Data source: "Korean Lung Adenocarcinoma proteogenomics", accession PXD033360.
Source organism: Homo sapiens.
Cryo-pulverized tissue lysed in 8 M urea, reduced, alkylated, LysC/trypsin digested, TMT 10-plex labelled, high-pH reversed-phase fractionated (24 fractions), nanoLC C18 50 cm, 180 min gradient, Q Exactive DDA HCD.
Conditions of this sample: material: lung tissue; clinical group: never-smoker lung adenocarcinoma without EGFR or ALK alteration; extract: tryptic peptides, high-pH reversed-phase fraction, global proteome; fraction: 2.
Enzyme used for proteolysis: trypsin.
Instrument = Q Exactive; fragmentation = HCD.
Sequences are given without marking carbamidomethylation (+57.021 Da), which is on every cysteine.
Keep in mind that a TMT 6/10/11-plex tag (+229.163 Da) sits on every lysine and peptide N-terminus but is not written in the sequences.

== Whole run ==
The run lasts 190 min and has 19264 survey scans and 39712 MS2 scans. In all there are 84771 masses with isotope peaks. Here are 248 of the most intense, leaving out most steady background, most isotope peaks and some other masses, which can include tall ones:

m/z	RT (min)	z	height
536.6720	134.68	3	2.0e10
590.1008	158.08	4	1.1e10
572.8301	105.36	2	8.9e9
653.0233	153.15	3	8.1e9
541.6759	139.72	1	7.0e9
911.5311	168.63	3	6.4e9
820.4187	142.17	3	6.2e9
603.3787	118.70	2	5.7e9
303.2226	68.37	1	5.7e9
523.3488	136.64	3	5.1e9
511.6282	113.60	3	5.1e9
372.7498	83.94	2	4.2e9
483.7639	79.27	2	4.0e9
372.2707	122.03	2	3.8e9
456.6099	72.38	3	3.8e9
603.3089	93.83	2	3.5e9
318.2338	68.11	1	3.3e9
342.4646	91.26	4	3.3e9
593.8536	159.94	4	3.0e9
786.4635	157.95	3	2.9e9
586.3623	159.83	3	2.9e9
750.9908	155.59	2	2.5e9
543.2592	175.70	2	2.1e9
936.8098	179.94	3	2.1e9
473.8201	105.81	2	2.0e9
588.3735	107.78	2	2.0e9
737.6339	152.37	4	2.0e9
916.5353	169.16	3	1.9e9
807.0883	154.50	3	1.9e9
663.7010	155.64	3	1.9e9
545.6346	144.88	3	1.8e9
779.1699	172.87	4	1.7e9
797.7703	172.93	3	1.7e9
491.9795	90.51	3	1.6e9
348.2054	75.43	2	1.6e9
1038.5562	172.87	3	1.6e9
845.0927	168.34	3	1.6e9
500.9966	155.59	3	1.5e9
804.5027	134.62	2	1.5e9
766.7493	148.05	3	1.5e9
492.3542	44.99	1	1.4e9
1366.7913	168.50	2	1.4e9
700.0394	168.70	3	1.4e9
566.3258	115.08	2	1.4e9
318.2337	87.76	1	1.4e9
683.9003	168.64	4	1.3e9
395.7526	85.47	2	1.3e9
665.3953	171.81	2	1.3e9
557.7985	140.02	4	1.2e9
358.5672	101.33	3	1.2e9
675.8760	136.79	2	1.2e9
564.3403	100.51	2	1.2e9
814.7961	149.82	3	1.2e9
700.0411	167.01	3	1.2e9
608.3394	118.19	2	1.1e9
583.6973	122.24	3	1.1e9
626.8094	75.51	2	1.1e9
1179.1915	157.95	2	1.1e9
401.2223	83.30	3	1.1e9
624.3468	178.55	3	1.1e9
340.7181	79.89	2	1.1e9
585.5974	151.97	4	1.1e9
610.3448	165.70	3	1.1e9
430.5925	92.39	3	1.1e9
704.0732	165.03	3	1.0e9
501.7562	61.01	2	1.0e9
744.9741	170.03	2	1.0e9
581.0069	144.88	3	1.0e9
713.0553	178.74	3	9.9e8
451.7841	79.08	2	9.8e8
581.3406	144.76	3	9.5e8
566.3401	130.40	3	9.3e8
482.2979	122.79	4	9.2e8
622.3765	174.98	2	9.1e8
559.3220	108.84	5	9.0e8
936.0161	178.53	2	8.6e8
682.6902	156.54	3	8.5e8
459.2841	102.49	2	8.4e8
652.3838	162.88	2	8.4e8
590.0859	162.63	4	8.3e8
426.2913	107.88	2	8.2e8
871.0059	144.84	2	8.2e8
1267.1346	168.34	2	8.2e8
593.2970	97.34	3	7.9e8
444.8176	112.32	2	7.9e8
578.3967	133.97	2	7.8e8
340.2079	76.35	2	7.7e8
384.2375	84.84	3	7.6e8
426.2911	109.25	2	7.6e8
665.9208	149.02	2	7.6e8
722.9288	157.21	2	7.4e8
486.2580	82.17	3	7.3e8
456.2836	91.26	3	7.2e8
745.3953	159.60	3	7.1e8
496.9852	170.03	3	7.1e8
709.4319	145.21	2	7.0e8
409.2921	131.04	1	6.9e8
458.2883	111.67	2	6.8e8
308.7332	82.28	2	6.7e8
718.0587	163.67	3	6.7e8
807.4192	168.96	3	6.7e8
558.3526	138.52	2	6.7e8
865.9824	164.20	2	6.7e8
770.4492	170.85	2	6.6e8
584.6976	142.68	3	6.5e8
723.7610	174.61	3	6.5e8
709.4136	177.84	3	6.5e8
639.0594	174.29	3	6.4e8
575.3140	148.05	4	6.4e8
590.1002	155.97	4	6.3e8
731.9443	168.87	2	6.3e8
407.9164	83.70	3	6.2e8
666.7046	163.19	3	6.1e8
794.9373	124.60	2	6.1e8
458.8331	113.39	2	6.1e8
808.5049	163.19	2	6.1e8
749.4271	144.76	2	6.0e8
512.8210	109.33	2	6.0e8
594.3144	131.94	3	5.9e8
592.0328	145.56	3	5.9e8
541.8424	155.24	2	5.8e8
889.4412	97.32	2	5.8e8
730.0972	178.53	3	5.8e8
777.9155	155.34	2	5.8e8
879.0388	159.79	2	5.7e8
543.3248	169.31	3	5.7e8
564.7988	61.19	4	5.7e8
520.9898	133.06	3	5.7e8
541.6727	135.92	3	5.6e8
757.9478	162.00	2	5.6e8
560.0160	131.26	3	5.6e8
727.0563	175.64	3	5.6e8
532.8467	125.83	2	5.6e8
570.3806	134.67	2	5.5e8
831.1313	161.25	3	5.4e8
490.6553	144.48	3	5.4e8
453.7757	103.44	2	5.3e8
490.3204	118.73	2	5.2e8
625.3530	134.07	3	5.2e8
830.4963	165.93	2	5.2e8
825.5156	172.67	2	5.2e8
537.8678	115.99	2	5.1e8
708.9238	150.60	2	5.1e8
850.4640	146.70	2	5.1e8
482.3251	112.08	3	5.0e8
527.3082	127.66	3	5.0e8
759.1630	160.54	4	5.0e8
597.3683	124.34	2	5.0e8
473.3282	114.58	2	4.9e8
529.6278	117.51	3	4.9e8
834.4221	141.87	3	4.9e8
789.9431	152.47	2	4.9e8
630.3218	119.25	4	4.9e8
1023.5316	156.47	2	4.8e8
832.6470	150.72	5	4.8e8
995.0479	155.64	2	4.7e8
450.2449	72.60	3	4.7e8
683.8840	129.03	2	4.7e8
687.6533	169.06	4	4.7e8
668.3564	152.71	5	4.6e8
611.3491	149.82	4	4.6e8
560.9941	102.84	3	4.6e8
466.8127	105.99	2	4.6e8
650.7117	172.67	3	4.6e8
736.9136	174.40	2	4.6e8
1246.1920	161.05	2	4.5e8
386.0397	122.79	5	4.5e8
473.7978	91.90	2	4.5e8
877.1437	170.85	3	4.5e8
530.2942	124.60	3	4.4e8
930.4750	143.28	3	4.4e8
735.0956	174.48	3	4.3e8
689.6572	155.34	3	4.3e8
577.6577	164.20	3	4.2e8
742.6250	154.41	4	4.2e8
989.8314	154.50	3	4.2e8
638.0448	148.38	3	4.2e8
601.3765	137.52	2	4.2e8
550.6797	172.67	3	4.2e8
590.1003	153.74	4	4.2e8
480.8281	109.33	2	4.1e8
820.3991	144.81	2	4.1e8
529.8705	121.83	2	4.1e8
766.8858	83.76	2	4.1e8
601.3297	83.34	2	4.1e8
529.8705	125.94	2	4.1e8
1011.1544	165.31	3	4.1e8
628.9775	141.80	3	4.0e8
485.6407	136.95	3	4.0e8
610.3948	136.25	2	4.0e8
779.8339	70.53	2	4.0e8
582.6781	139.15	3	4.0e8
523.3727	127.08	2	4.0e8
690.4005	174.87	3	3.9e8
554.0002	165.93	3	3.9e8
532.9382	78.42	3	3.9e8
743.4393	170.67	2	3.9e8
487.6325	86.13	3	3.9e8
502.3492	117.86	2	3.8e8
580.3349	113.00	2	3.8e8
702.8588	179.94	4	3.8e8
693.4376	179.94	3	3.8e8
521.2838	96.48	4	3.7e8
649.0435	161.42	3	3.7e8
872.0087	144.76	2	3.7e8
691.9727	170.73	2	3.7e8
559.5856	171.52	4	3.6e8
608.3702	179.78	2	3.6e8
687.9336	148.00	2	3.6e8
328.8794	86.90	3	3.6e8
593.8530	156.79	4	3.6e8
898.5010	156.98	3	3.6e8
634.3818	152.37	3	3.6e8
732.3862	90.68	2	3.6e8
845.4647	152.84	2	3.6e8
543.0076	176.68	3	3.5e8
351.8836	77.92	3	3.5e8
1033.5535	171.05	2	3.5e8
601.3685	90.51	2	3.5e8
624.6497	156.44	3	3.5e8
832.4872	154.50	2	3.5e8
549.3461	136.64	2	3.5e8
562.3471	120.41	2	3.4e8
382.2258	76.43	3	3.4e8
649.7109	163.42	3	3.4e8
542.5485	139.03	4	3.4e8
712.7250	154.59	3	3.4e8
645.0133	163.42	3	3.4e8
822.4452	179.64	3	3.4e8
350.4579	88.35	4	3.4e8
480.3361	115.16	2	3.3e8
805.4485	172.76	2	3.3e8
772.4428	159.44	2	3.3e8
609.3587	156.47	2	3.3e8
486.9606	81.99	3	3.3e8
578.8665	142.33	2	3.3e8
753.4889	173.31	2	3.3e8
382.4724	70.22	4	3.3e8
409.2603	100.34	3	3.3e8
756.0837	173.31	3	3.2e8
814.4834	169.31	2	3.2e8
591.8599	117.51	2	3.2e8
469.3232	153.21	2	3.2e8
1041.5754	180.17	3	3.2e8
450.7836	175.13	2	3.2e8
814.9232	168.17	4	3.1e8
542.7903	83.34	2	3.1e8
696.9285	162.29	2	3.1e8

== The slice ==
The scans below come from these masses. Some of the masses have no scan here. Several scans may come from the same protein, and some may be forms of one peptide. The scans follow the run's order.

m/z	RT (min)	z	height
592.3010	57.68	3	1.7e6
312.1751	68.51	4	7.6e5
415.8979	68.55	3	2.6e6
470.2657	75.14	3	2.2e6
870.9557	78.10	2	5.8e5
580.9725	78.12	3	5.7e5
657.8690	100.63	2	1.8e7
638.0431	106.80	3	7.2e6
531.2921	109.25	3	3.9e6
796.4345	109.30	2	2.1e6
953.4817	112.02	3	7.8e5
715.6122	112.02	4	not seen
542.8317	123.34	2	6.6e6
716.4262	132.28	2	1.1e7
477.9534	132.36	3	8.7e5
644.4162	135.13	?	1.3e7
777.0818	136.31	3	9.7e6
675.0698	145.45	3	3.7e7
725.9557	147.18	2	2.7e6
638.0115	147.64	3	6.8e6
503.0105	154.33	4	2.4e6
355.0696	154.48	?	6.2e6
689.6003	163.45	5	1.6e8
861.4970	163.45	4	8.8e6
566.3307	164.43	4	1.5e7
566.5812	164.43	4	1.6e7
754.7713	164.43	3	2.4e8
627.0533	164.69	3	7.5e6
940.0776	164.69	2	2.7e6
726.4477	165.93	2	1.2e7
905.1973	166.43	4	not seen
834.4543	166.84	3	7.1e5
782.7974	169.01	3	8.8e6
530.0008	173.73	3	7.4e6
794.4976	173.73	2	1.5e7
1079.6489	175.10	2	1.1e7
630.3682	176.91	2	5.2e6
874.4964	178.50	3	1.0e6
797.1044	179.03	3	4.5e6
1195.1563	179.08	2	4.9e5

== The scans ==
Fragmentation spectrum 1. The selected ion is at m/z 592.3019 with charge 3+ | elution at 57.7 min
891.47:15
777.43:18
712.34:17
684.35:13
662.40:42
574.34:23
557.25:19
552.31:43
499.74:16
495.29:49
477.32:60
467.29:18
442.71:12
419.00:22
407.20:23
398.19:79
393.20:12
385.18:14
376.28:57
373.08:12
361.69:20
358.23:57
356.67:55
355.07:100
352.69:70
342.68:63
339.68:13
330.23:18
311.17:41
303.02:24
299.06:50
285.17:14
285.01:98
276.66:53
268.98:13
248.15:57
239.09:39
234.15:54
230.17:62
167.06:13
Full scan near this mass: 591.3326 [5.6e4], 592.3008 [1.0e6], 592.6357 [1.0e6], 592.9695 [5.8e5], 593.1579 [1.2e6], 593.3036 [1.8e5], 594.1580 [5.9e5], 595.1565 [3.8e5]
Peptide call: QHGCTANDANTK (99%)
Fragment ions: 230.17 whole tag; 248.15 b2^2; 276.66 b3^2; 330.23 a1; 356.67 b4^2; 358.23 b1; 376.28 y1; 398.19 b5-18^2; 407.20 b5^2; 442.71 b6^2; 467.29 a2; 477.32 y2; 495.29 b2; 499.74 b7^2; 552.31 b3; 557.25 b8^2; 574.34 y3-17; 662.40 y4; 684.35 a4; 712.34 b4; 777.43 y5; 891.47 y6

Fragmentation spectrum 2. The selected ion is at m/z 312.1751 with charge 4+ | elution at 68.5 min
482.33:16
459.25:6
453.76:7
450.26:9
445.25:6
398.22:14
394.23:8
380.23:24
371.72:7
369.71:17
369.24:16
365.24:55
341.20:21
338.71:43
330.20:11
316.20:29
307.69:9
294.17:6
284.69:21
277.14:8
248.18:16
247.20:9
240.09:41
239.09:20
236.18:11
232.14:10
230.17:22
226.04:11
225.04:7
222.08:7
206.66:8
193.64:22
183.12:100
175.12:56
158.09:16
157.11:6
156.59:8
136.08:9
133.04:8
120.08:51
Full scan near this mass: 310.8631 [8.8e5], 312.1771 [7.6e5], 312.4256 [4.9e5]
Peptide call: RLCQFHR (98%)
Fragment ions: 120.08 F immonium; 133.04 C(cam) immonium; 156.59 y2^2; 157.11 y1-18; 158.09 y1-17; 175.12 y1; 193.64 b1^2; 230.17 whole tag; 294.17 y2-18; 330.20 b3^2; 394.23 b4^2; 459.25 y3; 482.33 b2-17

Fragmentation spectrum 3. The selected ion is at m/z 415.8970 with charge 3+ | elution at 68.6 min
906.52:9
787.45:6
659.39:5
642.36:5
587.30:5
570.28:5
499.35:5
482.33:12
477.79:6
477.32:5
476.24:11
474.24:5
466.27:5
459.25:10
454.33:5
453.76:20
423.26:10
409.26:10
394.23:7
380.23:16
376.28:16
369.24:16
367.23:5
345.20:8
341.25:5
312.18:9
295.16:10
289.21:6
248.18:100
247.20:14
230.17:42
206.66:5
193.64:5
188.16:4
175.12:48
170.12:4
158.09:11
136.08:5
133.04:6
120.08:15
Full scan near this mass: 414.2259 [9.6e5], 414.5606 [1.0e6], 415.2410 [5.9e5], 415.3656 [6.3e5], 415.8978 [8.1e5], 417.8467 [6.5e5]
The same neutral mass as scan 2, at another charge and at about the same time. Recurring here: scan 2's b1^2, b4^2, y1 and y3.
Peptide call: RLCQFHR (90%)
Fragment ions: 120.08 F immonium; 133.04 C(cam) immonium; 158.09 y1-17; 175.12 y1; 193.64 b1^2; 230.17 whole tag; 312.18 y2; 394.23 b4^2; 459.25 y3; 482.33 b2-17; 499.35 b2; 570.28 y4-17; 587.30 y4; 642.36 b3-17; 659.39 b3; 787.45 b4

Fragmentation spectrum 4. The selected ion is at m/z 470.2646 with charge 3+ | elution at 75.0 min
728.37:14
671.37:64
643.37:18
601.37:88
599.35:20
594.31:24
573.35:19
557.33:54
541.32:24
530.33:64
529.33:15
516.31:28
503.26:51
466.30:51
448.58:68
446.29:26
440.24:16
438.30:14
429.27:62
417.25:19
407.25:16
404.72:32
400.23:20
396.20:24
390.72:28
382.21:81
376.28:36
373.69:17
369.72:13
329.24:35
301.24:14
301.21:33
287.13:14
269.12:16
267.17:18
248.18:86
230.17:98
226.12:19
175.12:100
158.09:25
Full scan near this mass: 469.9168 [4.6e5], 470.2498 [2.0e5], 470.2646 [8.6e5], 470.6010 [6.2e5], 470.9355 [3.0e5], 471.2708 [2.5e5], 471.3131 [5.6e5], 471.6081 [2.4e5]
Peptide call: AQQNHALLER (99%)
Fragment ions: 158.09 y1-17; 175.12 y1; 230.17 whole tag; 287.13 y2-17; 301.21 b1; 369.72 y6^2; 396.20 b5-17^2; 404.72 b5^2; 417.25 y3; 429.27 b2; 440.24 b6^2; 529.33 a3; 530.33 y4; 557.33 b3; 601.37 y5; 643.37 a4; 671.37 b4

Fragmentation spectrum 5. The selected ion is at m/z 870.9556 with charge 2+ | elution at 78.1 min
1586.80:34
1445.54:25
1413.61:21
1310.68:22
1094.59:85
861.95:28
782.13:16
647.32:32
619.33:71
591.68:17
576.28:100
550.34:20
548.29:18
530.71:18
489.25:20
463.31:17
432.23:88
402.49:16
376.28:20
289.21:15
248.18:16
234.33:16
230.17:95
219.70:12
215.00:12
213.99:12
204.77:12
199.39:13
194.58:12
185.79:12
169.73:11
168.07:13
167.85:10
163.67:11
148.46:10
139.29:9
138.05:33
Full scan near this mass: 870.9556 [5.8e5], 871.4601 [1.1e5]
Peptide call: SDGSAPSTSTASSK (90%)
Fragment ions: 230.17 whole tag; 289.21 a1; 376.28 y1; 432.23 b2; 463.31 y2; 489.25 b3; 548.29 a4; 550.34 y3; 576.28 b4; 619.33 a5; 647.32 b5; 861.95 prec-18^2; 1094.59 y9

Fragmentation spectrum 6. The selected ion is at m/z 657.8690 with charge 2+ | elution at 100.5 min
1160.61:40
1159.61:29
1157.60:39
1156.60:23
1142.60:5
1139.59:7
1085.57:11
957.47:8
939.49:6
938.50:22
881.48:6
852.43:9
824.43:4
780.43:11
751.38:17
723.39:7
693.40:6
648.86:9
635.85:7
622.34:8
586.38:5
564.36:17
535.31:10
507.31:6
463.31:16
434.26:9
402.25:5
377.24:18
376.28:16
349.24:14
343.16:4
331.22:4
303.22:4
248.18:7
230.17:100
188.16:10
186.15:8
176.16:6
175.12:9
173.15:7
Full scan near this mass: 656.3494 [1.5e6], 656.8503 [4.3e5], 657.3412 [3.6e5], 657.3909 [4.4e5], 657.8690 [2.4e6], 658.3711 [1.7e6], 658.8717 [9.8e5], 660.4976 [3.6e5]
Peptide call: FGTSETSK (99%)
Fragment ions: 230.17 whole tag; 349.24 a1; 376.28 y1; 377.24 b1; 434.26 b2; 463.31 y2; 507.31 a3; 535.31 b3; 564.36 y3; 622.34 b4; 648.86 prec-18^2; 693.40 y4; 723.39 a5; 751.38 b5; 780.43 y5; 824.43 a6; 852.43 b6; 881.48 y6; 938.50 y7

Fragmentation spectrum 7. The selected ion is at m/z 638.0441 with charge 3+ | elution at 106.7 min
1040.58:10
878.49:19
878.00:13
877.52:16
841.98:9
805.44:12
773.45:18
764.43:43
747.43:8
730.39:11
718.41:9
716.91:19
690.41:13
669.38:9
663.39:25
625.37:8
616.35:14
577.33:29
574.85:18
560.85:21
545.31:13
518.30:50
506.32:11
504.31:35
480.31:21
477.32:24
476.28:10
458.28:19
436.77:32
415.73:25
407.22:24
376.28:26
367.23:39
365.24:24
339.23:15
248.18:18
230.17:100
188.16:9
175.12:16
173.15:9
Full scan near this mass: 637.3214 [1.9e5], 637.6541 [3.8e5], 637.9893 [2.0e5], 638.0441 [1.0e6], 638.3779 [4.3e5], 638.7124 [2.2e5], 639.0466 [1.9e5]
Peptide call: no confident match

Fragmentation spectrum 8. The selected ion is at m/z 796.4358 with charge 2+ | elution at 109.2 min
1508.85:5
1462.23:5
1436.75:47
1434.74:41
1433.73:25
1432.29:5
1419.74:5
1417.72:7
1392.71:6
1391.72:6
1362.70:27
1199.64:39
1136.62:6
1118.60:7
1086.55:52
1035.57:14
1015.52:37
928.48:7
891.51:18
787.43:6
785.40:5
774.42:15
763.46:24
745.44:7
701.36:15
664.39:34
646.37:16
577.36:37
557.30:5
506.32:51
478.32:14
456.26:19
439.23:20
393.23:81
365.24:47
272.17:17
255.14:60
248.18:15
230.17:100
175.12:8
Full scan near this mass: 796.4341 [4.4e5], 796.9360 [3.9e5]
Peptide call: YIASVQGSTPSPR (99%)
Fragment ions: 175.12 y1; 230.17 whole tag; 255.14 y2-17; 272.17 y2; 365.24 a1; 393.23 b1; 439.23 y4-17; 456.26 y4; 478.32 a2; 506.32 b2; 557.30 y5; 577.36 b3; 646.37 b4-18; 664.39 b4; 701.36 y7; 745.44 b5-18; 763.46 b5; 787.43 prec-18^2; 891.51 b6; 928.48 y9; 1015.52 y10; 1035.57 b8; 1086.55 y11; 1118.60 b9-18; 1136.62 b9; 1199.64 y12

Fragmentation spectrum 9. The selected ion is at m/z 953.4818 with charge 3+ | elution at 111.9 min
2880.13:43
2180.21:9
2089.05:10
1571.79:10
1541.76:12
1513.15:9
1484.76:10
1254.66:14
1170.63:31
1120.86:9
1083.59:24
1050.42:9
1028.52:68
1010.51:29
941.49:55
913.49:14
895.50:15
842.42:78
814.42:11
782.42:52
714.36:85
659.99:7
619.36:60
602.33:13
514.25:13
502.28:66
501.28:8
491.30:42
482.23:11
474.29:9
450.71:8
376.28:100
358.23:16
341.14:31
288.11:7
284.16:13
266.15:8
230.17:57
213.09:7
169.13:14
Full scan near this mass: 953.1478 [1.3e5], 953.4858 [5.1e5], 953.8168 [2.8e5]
Peptide call: QGSPDQVSPVSEM(+15.99)TSTSLYQDK (90%)
Fragment ions: 213.09 int PD; 230.17 whole tag; 266.15 int VSP-18; 284.16 int VSP; 341.14 int PDQ; 358.23 b1; 376.28 y1; 474.29 a3; 491.30 y2; 502.28 b3; 602.33 y3-17; 619.36 y3; 714.36 b5; 782.42 y4; 814.42 a6; 842.42 b6; 895.50 y5; 913.49 a7; 941.49 b7; 1010.51 b8-18; 1028.52 b8; 1083.59 y7; 1170.63 y8

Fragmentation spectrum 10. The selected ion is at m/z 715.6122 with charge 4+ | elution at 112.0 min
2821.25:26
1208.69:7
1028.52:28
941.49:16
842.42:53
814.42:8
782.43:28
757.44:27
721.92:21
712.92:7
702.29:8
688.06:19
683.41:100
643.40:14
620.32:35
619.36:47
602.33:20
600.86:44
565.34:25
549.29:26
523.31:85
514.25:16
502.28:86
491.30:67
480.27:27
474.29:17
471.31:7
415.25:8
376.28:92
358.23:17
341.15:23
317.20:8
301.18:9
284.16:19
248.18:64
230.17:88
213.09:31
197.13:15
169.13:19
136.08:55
Peptide call: QGSPDQVSPVSEM(+15.99)TSTSLYQDK as its M+1 isotope (75%) or QGSPDQVSP(+15.99)VSEMTSTSLYQDK as its M+1 isotope (15%)
Fragment ions for the leading candidate: 136.08 Y immonium; 169.13 int PV-28; 197.13 int PV; 213.09 int PD; 230.17 whole tag; 284.16 int VSP; 301.18 y3-18^2; 341.15 int PDQ; 358.23 b1; 376.28 y1; 415.25 b2; 474.29 a3; 491.30 y2; 502.28 b3; 602.33 y3-17; 619.36 y3; 782.43 y4; 814.42 a6; 842.42 b6; 941.49 b7; 1028.52 b8

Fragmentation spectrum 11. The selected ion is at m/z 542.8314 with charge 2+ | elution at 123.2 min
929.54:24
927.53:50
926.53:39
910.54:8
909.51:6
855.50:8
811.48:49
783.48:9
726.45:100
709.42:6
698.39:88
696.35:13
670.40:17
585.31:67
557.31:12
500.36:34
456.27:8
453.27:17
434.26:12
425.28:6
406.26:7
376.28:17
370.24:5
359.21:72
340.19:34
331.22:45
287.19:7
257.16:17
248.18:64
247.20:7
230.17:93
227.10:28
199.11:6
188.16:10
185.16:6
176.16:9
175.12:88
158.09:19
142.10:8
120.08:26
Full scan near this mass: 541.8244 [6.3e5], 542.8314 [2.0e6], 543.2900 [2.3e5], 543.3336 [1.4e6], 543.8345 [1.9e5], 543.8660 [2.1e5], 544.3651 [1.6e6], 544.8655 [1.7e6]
Peptide call: EPELLVR (99%)
Fragment ions: 158.09 y1-17; 175.12 y1; 199.11 int PE-28; 227.10 int PE; 230.17 whole tag; 257.16 y2-17; 331.22 a1; 340.19 int PEL; 359.21 b1; 370.24 y3-17; 453.27 int PELL; 456.27 b2; 500.36 y4; 557.31 a3; 585.31 b3; 670.40 a4; 698.39 b4; 709.42 y6-17; 726.45 y6; 783.48 a5; 811.48 b5; 910.54 b6

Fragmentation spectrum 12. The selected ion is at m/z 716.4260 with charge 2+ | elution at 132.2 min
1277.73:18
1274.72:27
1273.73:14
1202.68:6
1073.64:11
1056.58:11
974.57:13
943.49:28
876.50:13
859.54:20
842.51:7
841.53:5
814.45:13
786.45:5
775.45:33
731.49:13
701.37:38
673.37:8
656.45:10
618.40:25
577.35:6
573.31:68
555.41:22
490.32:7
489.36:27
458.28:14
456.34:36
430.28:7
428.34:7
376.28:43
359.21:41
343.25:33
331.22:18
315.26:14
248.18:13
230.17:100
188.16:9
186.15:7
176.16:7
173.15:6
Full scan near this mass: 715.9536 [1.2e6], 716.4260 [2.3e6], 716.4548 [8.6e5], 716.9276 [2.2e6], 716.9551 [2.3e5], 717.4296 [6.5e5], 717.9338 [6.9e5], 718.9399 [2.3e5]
Peptide call: EVDQIELK (99%)
Fragment ions: 230.17 whole tag; 331.22 a1; 359.21 b1; 376.28 y1; 458.28 b2; 489.36 y2; 573.31 b3; 618.40 y3; 673.37 a4; 701.37 b4; 731.49 y4; 814.45 b5; 841.53 y5-18; 842.51 y5-17; 859.54 y5; 943.49 b6; 974.57 y6; 1056.58 b7; 1073.64 y7
Probably mixed in: LLVTPTSGGK, charge 2, m/z 715.95; its peaks: 456.34 b2; 490.32 y3; 555.41 b3; 577.35 y4; 656.45 b4; 775.45 y6; 876.50 y7

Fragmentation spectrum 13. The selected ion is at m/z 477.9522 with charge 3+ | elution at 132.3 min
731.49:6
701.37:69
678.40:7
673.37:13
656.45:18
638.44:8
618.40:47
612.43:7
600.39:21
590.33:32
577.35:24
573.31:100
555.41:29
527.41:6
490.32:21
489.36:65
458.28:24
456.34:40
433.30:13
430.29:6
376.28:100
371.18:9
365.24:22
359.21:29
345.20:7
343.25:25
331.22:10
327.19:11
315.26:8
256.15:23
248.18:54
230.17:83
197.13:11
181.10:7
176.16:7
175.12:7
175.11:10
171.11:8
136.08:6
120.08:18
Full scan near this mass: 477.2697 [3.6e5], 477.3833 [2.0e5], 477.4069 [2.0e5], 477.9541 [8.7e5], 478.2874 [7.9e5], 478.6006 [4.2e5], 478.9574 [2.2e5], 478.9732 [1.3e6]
Same neutral mass as scan 12, in a different charge state and at about the same time. Recurring here: that scan's b1, b2, b3, b4, y1, y2, y3 and y4.
Peptide call: EVDQIELK (99%)
Fragment ions: 230.17 whole tag; 331.22 a1; 359.21 b1; 376.28 y1; 430.29 a2; 458.28 b2; 489.36 y2; 573.31 b3; 600.39 y3-18; 618.40 y3; 673.37 a4; 701.37 b4; 731.49 y4
Probably mixed in: LLVTPTSGGK, charge 3, m/z 477.64; its peaks: 433.30 y2; 456.34 b2; 490.32 y3; 555.41 b3; 577.35 y4; 656.45 b4; 678.40 y5

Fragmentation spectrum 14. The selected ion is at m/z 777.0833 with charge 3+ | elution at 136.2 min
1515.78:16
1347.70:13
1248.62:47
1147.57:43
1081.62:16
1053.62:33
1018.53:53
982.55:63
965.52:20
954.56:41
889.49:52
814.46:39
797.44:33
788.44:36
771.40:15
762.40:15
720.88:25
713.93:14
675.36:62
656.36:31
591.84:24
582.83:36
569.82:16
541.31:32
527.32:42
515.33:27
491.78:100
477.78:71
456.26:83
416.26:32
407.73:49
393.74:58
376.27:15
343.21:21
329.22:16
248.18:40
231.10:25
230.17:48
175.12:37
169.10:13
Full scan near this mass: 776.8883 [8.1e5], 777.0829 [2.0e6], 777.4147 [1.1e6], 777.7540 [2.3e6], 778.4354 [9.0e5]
Peptide call: IRGEEPAVTEETLCVGLAR (99%)
Fragment ions: 169.10 int PA; 175.12 y1; 230.17 whole tag; 231.10 int TE; 343.21 b4^2; 407.73 b5^2; 416.26 y4; 456.26 b6^2; 491.78 b7^2; 515.33 y5; 541.31 b8^2; 582.83 b9-18^2; 591.84 b9^2; 656.36 b10^2; 675.36 y6; 720.88 b11^2; 762.40 b12-18^2; 771.40 b12^2; 788.44 y7; 797.44 b5-17; 814.46 b5; 889.49 y8; 954.56 a7; 965.52 b7-17; 982.55 b7; 1018.53 y9; 1053.62 a8; 1081.62 b8; 1147.57 y10; 1248.62 y11; 1347.70 y12; 1515.78 y14

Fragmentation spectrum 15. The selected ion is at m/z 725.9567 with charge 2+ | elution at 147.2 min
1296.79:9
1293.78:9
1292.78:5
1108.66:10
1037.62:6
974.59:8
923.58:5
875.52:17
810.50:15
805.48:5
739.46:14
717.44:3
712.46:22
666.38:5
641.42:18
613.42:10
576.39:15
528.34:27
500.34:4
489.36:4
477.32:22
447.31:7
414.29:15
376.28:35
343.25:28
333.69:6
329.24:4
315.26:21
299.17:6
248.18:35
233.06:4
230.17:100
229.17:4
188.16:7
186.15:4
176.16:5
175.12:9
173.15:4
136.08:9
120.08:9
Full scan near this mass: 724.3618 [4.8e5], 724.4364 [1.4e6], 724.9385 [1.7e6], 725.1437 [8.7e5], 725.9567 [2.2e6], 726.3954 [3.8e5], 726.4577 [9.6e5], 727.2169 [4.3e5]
Peptide call: IANLAYVTK (99%)
Fragment ions: 136.08 Y immonium; 230.17 whole tag; 299.17 int ANL; 315.26 a1; 343.25 b1; 376.28 y1; 414.29 b2; 477.32 y2; 500.34 a3; 528.34 b3; 576.39 y3; 613.42 a4; 641.42 b4; 712.46 b5; 717.44 prec-17^2; 739.46 y4; 810.50 y5; 875.52 b6; 923.58 y6; 974.59 b7; 1037.62 y7; 1108.66 y8

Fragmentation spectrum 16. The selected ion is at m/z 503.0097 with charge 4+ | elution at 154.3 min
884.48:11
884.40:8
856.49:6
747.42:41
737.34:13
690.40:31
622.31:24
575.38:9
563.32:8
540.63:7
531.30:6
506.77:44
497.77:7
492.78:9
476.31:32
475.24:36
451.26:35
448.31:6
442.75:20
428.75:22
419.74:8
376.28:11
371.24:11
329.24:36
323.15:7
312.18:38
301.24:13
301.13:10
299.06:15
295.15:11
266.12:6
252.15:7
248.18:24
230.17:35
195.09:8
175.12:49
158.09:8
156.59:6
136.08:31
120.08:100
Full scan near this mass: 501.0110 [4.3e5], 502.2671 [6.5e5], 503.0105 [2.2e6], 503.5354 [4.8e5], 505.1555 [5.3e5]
Peptide call: VFVDGHQLFDFYHR (99%)
Fragment ions: 120.08 F immonium; 136.08 Y immonium; 156.59 y2^2; 158.09 y1-17; 175.12 y1; 195.09 int GH; 230.17 whole tag; 266.12 int HQ; 295.15 y2-17; 301.13 int YH; 301.24 a1; 312.18 y2; 323.15 int GHQ; 329.24 b1; 442.75 b6^2; 448.31 a2; 475.24 y3; 476.31 b2; 497.77 b7-18^2; 506.77 b7^2; 563.32 b8^2; 575.38 b3; 622.31 y4; 690.40 b4; 737.34 y5; 747.42 b5; 856.49 a6; 884.40 y6; 884.48 b6

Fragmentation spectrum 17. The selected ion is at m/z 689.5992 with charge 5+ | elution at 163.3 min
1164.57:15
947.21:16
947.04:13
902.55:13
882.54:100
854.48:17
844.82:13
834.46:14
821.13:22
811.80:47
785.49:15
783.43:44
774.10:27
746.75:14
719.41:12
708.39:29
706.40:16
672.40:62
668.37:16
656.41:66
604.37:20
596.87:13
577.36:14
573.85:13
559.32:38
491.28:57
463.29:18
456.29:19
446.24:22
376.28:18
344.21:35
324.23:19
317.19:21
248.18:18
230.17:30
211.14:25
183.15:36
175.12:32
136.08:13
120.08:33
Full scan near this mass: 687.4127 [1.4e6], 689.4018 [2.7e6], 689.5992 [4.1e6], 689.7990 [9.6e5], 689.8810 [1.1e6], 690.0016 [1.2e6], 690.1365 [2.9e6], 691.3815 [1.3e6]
Peptide call: NFLTTAIRPHGIFGPRDPQLVPILIEAAR as its M+2 isotope (95%) or NFLTTAIRPHGIFGPRDPQ(+0.98)LVPILIEAAR as its M+1 isotope (5%)
Fragment ions for the leading candidate: 120.08 F immonium; 175.12 y1; 183.15 int PI-28; 211.14 int PI; 230.17 whole tag; 317.19 y3; 324.23 int PIL; 344.21 b1; 446.24 y4; 463.29 a2; 491.28 b2; 559.32 y5; 573.85 b8^2; 604.37 b3; 672.40 y6; 708.39 b17^3; 719.41 b11^2; 783.43 b19^3; 785.49 y7; 821.13 b20^3; 882.54 y8

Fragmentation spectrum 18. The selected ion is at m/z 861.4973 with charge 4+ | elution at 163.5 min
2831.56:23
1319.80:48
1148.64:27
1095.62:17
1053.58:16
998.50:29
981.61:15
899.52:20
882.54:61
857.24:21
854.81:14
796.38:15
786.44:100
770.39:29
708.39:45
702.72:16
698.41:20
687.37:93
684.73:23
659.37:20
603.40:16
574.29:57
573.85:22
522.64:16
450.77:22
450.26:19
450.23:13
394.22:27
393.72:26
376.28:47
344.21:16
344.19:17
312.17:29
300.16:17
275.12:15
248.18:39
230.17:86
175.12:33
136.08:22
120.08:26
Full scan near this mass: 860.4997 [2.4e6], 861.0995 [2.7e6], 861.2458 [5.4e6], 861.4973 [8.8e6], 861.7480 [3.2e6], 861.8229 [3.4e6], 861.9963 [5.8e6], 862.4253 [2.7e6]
Peptide call: NFLTTAIRPHGIFGPRDPQLVPILIEAAR as its M+1 isotope (60%)
Fragment ions: 120.08 F immonium; 175.12 y1; 230.17 whole tag; 344.21 b1; 573.85 b8^2; 708.39 b17^3; 882.54 y8; 981.61 y9; 1053.58 b17-17^2; 1148.64 y21^2; 1319.80 y12

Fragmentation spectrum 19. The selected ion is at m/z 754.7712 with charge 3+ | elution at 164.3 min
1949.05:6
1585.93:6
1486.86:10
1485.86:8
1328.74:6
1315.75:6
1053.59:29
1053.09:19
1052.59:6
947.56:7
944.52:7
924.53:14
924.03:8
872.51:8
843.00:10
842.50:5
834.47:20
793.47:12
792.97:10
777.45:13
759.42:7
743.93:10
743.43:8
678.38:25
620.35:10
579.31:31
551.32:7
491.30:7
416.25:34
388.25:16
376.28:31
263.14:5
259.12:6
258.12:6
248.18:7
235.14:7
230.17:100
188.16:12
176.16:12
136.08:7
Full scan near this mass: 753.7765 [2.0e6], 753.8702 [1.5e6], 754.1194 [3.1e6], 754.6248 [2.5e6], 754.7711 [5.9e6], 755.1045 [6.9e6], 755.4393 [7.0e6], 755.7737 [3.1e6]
Peptide call: WYVVGLAGNAILREDK (99%)
Fragment ions: 136.08 Y immonium; 230.17 whole tag; 235.14 int YV-28; 263.14 int YV; 376.28 y1; 388.25 a1; 416.25 b1; 491.30 y2; 551.32 a2; 579.31 b2; 620.35 y3; 678.38 b3; 743.43 y12^2; 743.93 y12^2 isotope; 759.42 y4-17; 777.45 b4; 792.97 y13^2; 793.47 y13^2 isotope; 834.47 b5; 842.50 y14^2; 843.00 y14^2 isotope; 872.51 y5-17; 924.03 y15^2; 924.53 y15^2 isotope; 947.56 b6; 1315.75 y10; 1485.86 y12; 1486.86 b12

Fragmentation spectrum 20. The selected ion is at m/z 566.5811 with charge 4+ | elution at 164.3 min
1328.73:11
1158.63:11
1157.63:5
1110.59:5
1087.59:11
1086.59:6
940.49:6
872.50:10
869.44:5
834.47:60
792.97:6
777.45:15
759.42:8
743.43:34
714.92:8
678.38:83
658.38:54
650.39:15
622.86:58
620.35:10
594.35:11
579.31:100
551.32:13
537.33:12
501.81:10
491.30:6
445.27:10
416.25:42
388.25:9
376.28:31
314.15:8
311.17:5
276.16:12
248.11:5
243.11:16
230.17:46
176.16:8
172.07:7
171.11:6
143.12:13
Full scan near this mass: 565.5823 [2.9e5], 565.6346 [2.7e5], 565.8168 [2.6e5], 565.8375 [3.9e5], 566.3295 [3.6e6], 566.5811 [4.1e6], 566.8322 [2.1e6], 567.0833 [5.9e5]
Peptide call: WYVVGLAGNAILREDK as its M+1 isotope (99%)
Fragment ions: 143.12 int GL-28; 171.11 int GL; 172.07 int GN; 230.17 whole tag; 243.11 int AGN; 314.15 int AGNA; 376.28 y1; 388.25 a1; 416.25 b1; 445.27 y5^2; 491.30 y2; 501.81 y6^2; 537.33 y7^2; 551.32 a2; 579.31 b2; 594.35 y8^2; 620.35 y3; 622.86 y9^2; 650.39 a3; 658.38 y10^2; 678.38 b3; 714.92 y11^2; 743.43 y12^2; 759.42 y4-17; 777.45 b4; 792.97 y13^2; 834.47 b5; 872.50 y5-17

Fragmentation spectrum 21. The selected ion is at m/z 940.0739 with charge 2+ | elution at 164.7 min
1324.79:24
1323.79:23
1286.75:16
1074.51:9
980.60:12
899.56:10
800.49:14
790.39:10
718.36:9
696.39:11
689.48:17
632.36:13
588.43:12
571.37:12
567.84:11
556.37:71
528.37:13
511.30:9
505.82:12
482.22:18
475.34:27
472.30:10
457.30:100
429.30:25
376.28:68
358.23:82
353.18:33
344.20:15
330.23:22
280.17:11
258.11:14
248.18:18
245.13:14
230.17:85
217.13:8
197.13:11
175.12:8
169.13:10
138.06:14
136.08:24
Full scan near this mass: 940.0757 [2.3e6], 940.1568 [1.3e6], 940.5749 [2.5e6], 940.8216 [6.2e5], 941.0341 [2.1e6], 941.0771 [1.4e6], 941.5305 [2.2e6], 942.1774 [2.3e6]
Peptide call: QVVPFVYQTIVK (99%)
Fragment ions: 136.08 Y immonium; 169.13 int VP-28; 197.13 int VP; 217.13 int PF-28; 230.17 whole tag; 245.13 int PF; 330.23 a1; 344.20 int VPF; 358.23 b1; 376.28 y1; 429.30 a2; 457.30 b2; 475.34 y2; 528.37 a3; 556.37 b3; 588.43 y3; 689.48 y4; 800.49 b5; 899.56 b6; 980.60 y6; 1323.79 y9; 1324.79 y9 isotope

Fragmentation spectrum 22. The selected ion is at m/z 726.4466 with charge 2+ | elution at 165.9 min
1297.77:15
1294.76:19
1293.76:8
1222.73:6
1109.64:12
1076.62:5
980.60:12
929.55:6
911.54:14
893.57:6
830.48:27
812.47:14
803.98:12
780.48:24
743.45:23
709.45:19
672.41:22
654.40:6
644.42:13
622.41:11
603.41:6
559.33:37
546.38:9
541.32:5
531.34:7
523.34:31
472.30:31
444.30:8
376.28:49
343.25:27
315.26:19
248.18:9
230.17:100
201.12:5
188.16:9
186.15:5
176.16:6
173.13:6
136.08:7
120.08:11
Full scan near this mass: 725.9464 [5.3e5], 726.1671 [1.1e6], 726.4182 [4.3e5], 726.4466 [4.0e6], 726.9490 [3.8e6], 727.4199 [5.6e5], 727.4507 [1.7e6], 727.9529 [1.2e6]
Peptide call: LESIASVFK (99%)
Fragment ions: 120.08 F immonium; 173.13 int SI-28; 201.12 int SI; 230.17 whole tag; 315.26 a1; 343.25 b1; 376.28 y1; 444.30 a2; 472.30 b2; 523.34 y2; 531.34 a3; 541.32 b3-18; 559.33 b3; 622.41 y3; 644.42 a4; 654.40 b4-18; 672.41 b4; 709.45 y4; 743.45 b5; 780.48 y5; 812.47 b6-18; 830.48 b6; 893.57 y6; 911.54 b7-18; 929.55 b7; 980.60 y7; 1076.62 b8; 1109.64 y8

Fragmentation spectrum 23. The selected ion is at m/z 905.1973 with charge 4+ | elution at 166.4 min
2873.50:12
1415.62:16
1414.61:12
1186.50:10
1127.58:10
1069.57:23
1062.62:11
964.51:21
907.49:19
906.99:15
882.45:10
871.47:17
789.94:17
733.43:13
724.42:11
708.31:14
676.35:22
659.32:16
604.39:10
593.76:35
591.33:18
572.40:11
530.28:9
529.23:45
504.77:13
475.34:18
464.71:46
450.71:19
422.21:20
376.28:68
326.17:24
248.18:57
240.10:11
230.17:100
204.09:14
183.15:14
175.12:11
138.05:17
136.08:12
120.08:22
Peptide call: EGNEM(+15.99)EGEELDPLDAYMEEVKEEVK as its M+2 isotope (98%)
Fragment ions: 136.08 Y immonium; 230.17 whole tag; 326.17 int LDP; 376.28 y1; 475.34 y2; 530.28 b3; 604.39 y3; 659.32 b4; 724.42 y8^2; 733.43 y4; 789.94 y9^2; 871.47 y10^2; 906.99 y11^2; 907.49 y11^2 isotope; 964.51 y12^2; 1069.57 y14^2; 1186.50 b9-64; 1414.61 b11-64; 1415.62 b11-64 isotope

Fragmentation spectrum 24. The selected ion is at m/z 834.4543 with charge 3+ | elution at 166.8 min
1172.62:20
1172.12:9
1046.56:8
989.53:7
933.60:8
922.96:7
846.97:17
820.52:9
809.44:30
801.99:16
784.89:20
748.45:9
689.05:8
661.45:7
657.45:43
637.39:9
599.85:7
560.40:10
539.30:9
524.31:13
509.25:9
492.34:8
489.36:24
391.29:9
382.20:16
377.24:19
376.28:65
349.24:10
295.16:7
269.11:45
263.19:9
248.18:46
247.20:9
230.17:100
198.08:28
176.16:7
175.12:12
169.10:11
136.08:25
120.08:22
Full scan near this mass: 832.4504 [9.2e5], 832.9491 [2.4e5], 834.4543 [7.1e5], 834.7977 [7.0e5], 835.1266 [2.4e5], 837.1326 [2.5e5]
Peptide call: FFLGDLCSRQDLYPALK (90%)
Fragment ions: 120.08 F immonium; 136.08 Y immonium; 169.10 int PA; 230.17 whole tag; 349.24 a1; 376.28 y1; 377.24 b1; 489.36 y2; 524.31 b2; 560.40 y3; 637.39 b3; 657.45 y4; 784.89 b11^2; 809.44 b5; 820.52 y5; 846.97 y12^2; 922.96 b13^2; 933.60 y6; 989.53 y15^2

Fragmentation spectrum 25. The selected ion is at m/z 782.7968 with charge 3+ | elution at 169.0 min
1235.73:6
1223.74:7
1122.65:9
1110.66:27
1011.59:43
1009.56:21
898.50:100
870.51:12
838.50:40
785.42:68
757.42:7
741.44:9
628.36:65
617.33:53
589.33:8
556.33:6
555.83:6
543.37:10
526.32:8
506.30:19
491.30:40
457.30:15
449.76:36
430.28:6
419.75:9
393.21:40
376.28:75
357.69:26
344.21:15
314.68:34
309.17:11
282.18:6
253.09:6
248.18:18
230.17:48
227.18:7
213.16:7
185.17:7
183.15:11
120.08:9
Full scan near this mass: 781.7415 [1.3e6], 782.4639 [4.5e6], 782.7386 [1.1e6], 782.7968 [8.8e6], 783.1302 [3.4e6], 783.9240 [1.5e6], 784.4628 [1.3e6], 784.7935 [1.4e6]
Peptide call: NLCPALIVILGNPIHDK as its M+1 isotope (99%)
Fragment ions: 185.17 int IV-28; 213.16 int IV; 227.18 int LI; 230.17 whole tag; 253.09 int HD; 282.18 int PAL; 314.68 y3^2; 344.21 b1; 376.28 y1; 419.75 y5^2; 457.30 b2; 491.30 y2; 589.33 a3; 617.33 b3; 628.36 y3; 741.44 y4; 757.42 a5; 785.42 b5; 838.50 y5; 870.51 a6; 898.50 b6; 1009.56 y7; 1011.59 b7; 1110.66 b8; 1122.65 y8; 1223.74 b9; 1235.73 y9

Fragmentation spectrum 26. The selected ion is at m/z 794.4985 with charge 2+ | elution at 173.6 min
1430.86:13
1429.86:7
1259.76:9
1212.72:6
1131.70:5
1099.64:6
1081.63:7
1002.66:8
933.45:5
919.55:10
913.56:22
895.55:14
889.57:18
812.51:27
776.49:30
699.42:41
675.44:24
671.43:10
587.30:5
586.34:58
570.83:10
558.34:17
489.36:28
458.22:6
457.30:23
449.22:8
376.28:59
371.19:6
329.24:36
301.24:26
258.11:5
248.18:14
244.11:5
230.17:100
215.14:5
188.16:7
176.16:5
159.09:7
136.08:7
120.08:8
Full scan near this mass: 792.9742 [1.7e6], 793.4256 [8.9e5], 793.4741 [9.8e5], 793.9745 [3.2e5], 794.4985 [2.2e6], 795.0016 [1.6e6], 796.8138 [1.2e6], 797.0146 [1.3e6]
Peptide call: VQEIITWLK (99%)
Fragment ions: 159.09 W immonium; 215.14 int IT; 230.17 whole tag; 258.11 int QE; 301.24 a1; 329.24 b1; 371.19 int QEI; 376.28 y1; 457.30 b2; 489.36 y2; 558.34 a3; 586.34 b3; 671.43 a4; 675.44 y3; 699.42 b4; 776.49 y4; 812.51 b5; 889.57 y5; 895.55 b6-18; 913.56 b6; 1002.66 y6; 1081.63 b7-18; 1099.64 b7; 1131.70 y7; 1212.72 b8; 1259.76 y8

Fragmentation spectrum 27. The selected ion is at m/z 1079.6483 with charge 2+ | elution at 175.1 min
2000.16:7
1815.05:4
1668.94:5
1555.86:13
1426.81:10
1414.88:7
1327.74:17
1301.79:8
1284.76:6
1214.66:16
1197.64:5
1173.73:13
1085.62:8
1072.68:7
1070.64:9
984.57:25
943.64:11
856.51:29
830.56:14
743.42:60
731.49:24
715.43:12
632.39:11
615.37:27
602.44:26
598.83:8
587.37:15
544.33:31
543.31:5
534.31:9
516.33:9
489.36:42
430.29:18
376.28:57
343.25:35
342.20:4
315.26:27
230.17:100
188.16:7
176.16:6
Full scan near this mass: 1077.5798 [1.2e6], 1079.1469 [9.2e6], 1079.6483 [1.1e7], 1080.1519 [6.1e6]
Peptide call: none found

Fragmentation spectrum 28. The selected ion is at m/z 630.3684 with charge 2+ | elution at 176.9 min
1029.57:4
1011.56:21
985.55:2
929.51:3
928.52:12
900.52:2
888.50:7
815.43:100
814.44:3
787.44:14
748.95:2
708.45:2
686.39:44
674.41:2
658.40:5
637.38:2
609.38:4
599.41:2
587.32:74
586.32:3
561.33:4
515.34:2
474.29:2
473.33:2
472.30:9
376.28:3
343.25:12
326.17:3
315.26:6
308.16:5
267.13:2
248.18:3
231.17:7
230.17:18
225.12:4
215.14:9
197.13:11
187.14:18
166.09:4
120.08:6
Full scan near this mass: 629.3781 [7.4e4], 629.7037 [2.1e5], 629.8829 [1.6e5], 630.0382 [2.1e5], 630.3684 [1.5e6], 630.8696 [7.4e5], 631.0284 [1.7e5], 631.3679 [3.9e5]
Peptide call: IEDVEITLV (99%)
Fragment ions: 187.14 int IT-28; 197.13 int IT-18; 215.14 int IT; 230.17 whole tag; 231.17 y2; 315.26 a1; 343.25 b1; 472.30 b2; 587.32 b3; 658.40 a4; 686.39 b4; 787.44 a5; 815.43 b5; 900.52 a6; 928.52 b6; 1011.56 b7-18; 1029.57 b7

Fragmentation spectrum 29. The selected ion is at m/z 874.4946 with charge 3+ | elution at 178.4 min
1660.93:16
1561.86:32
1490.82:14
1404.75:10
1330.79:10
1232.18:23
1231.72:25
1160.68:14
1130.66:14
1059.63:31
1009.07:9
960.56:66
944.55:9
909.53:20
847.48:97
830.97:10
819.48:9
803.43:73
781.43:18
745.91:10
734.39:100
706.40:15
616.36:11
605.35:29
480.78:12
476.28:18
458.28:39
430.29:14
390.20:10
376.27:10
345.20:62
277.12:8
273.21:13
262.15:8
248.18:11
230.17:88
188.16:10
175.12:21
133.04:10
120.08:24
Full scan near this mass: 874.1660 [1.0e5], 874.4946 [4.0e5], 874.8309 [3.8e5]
Peptide call: DLFELLVACVAKPTETISR as its M+1 isotope (99%)
Fragment ions: 120.08 F immonium; 133.04 C(cam) immonium; 175.12 y1; 230.17 whole tag; 262.15 y2; 277.12 int FE; 345.20 b1; 390.20 int LFE; 430.29 a2; 458.28 b2; 476.28 y4; 605.35 b3; 616.36 y9^2; 706.40 a4; 734.39 b4; 745.91 y11^2; 781.43 y12^2; 803.43 y7; 819.48 a5; 830.97 y13^2; 847.48 b5; 909.53 b12^2; 960.56 b6; 1059.63 b7; 1130.66 b8; 1160.68 y8; 1231.72 y9; 1330.79 y10; 1490.82 y11; 1561.86 y12; 1660.93 y13

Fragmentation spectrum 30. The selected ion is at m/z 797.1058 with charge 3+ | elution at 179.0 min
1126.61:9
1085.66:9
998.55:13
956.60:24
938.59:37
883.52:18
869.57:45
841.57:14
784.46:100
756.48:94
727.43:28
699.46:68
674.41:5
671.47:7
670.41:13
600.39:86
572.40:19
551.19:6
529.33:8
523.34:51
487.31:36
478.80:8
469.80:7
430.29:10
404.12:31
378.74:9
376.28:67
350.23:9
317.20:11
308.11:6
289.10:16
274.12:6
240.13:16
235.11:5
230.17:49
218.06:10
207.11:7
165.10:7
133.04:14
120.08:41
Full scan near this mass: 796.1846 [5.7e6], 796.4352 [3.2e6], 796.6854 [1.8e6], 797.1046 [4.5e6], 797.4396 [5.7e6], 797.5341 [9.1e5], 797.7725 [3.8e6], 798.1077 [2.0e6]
Peptide call: SLGLVGLSFCGADVGGFFK (99%)
Fragment ions: 120.08 F immonium; 133.04 C(cam) immonium; 207.11 int SF-28; 218.06 int CG; 230.17 whole tag; 235.11 int SF; 289.10 int CGA; 308.11 int FC; 317.20 b1; 376.28 y1; 404.12 int CGAD; 430.29 b2; 487.31 b3; 523.34 y2; 572.40 a4; 600.39 b4; 670.41 y3; 671.47 a5; 699.46 b5; 727.43 y4; 756.48 b6; 784.46 y5; 841.57 a7; 869.57 b7; 883.52 y6; 938.59 b8-18; 956.60 b8; 998.55 y7; 1085.66 b9-18; 1126.61 y9

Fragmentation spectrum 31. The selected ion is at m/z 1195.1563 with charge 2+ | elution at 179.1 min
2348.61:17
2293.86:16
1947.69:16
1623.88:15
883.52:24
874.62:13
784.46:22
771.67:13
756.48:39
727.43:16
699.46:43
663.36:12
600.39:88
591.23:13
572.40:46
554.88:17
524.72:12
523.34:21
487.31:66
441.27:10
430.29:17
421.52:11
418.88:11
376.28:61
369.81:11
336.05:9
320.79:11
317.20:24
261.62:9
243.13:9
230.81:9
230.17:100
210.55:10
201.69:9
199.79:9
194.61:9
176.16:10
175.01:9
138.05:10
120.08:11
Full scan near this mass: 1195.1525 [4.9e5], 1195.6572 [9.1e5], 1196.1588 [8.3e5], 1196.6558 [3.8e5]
The same neutral mass as scan 30, at another charge and at about the same time. Recurring here: that scan's b4, b5, b6, y1, y2, y4, y5 and y6.
Peptide call: SLGLVGLSFCGADVGGFFK (99%)
Fragment ions: 120.08 F immonium; 230.17 whole tag; 317.20 b1; 376.28 y1; 430.29 b2; 487.31 b3; 523.34 y2; 572.40 a4; 600.39 b4; 699.46 b5; 727.43 y4; 756.48 b6; 784.46 y5; 883.52 y6

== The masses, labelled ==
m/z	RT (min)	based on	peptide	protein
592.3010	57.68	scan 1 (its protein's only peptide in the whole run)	QHGCTANDANTK	ARFGAP2 (rests on one peptide)
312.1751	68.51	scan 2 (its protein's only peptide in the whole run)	RLCQFHR	BUB3 (rests on one peptide)
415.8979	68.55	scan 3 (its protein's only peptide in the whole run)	RLCQFHR	BUB3 (rests on one peptide)
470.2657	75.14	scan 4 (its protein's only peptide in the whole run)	AQQNHALLER	POLR3E (rests on one peptide)
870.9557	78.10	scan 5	SDGSAPSTSTASSK	RBM15
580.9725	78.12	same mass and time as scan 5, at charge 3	SDGSAPSTSTASSK	RBM15
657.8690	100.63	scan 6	FGTSETSK	RANBP2
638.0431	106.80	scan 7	unlabelled	-
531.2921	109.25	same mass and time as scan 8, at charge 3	YIASVQGSTPSPR	RANBP2
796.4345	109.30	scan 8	YIASVQGSTPSPR	RANBP2
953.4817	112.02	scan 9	QGSPDQVSPVSEM(+15.99)TSTSLYQDK	MAP1B
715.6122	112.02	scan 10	QGSPDQVSPVSEM(+15.99)TSTSLYQDK as its M+1 isotope (site uncertain)	MAP1B
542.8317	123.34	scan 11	EPELLVR	GANAB (or a close relative)
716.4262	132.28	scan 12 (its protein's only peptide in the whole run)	EVDQIELK	EXOC1 (rests on one peptide)
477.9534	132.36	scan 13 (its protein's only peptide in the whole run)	EVDQIELK	EXOC1 (rests on one peptide)
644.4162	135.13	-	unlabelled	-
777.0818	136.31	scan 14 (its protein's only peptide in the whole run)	IRGEEPAVTEETLCVGLAR	DPH5 (rests on one peptide)
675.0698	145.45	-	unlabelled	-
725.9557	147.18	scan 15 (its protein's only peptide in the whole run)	IANLAYVTK	MOV10 (rests on one peptide)
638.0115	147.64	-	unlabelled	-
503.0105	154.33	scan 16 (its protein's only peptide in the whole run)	VFVDGHQLFDFYHR	LGALSL (rests on one peptide)
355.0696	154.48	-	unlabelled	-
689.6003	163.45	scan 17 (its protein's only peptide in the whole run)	NFLTTAIRPHGIFGPRDPQLVPILIEAAR as its M+2 isotope	NSDHL (rests on one peptide)
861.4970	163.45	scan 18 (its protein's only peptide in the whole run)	NFLTTAIRPHGIFGPRDPQLVPILIEAAR as its M+1 isotope (uncertain)	NSDHL, if the peptide is right (rests on one peptide)
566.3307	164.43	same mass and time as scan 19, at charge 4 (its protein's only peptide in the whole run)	WYVVGLAGNAILREDK	LCN2 (rests on one peptide)
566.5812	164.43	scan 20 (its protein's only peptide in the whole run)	WYVVGLAGNAILREDK as its M+1 isotope	LCN2 (rests on one peptide)
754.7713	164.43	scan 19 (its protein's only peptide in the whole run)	WYVVGLAGNAILREDK	LCN2 (rests on one peptide)
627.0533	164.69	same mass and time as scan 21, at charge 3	QVVPFVYQTIVK	XRN1
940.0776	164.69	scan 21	QVVPFVYQTIVK	XRN1
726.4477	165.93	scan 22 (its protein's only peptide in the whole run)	LESIASVFK	GPATCH8 (rests on one peptide)
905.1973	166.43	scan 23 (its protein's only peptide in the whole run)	EGNEM(+15.99)EGEELDPLDAYMEEVKEEVK as its M+2 isotope	DDX46 (rests on one peptide)
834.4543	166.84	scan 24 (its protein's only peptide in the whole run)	FFLGDLCSRQDLYPALK	NSDHL (rests on one peptide)
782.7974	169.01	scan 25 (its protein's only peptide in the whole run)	NLCPALIVILGNPIHDK as its M+1 isotope	ARFGEF3 (rests on one peptide)
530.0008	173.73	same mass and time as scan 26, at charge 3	VQEIITWLK	XRN1
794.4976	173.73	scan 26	VQEIITWLK	XRN1
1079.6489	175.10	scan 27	unlabelled	-
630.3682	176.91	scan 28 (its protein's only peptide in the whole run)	IEDVEITLV	FCHSD2 (rests on one peptide)
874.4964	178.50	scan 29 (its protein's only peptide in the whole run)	DLFELLVACVAKPTETISR as its M+1 isotope	ARFGEF3 (rests on one peptide)
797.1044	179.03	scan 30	SLGLVGLSFCGADVGGFFK	GANAB
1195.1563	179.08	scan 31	SLGLVGLSFCGADVGGFFK	GANAB

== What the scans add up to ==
- Scans 6 and 8: 2 peptides of E3 SUMO-protein ligase RanBP2 (RANBP2, P49792). These scans cover residues 11-23 and 1523-1530 of its 3224 residues.
- Scans 11, 30 and 31: 2 peptides of Neutral alpha-glucosidase AB (GANAB, Q14697). These scans cover residues 635-653 and 656-662 of its 944 residues. 1 of the peptides could also come from a close relative.
- Scans 17 and 24: 2 peptides of Sterol-4-alpha-carboxylate 3-dehydrogenase, decarboxylating (NSDHL, Q15738). These scans cover residues 80-96 and 192-220 of its 373 residues. Scan 18 may belong here too.
- Scans 21 and 26: 2 peptides of 5'-3' exoribonuclease 1 (XRN1, Q8IZH2). These scans cover residues 823-834 and 1027-1035 of its 1706 residues.
- Scans 25 and 29: 2 peptides of Brefeldin A-inhibited guanine nucleotide-exchange protein 3 (ARFGEF3, Q5TH69). These scans cover residues 259-275 and 1564-1582 of its 2177 residues.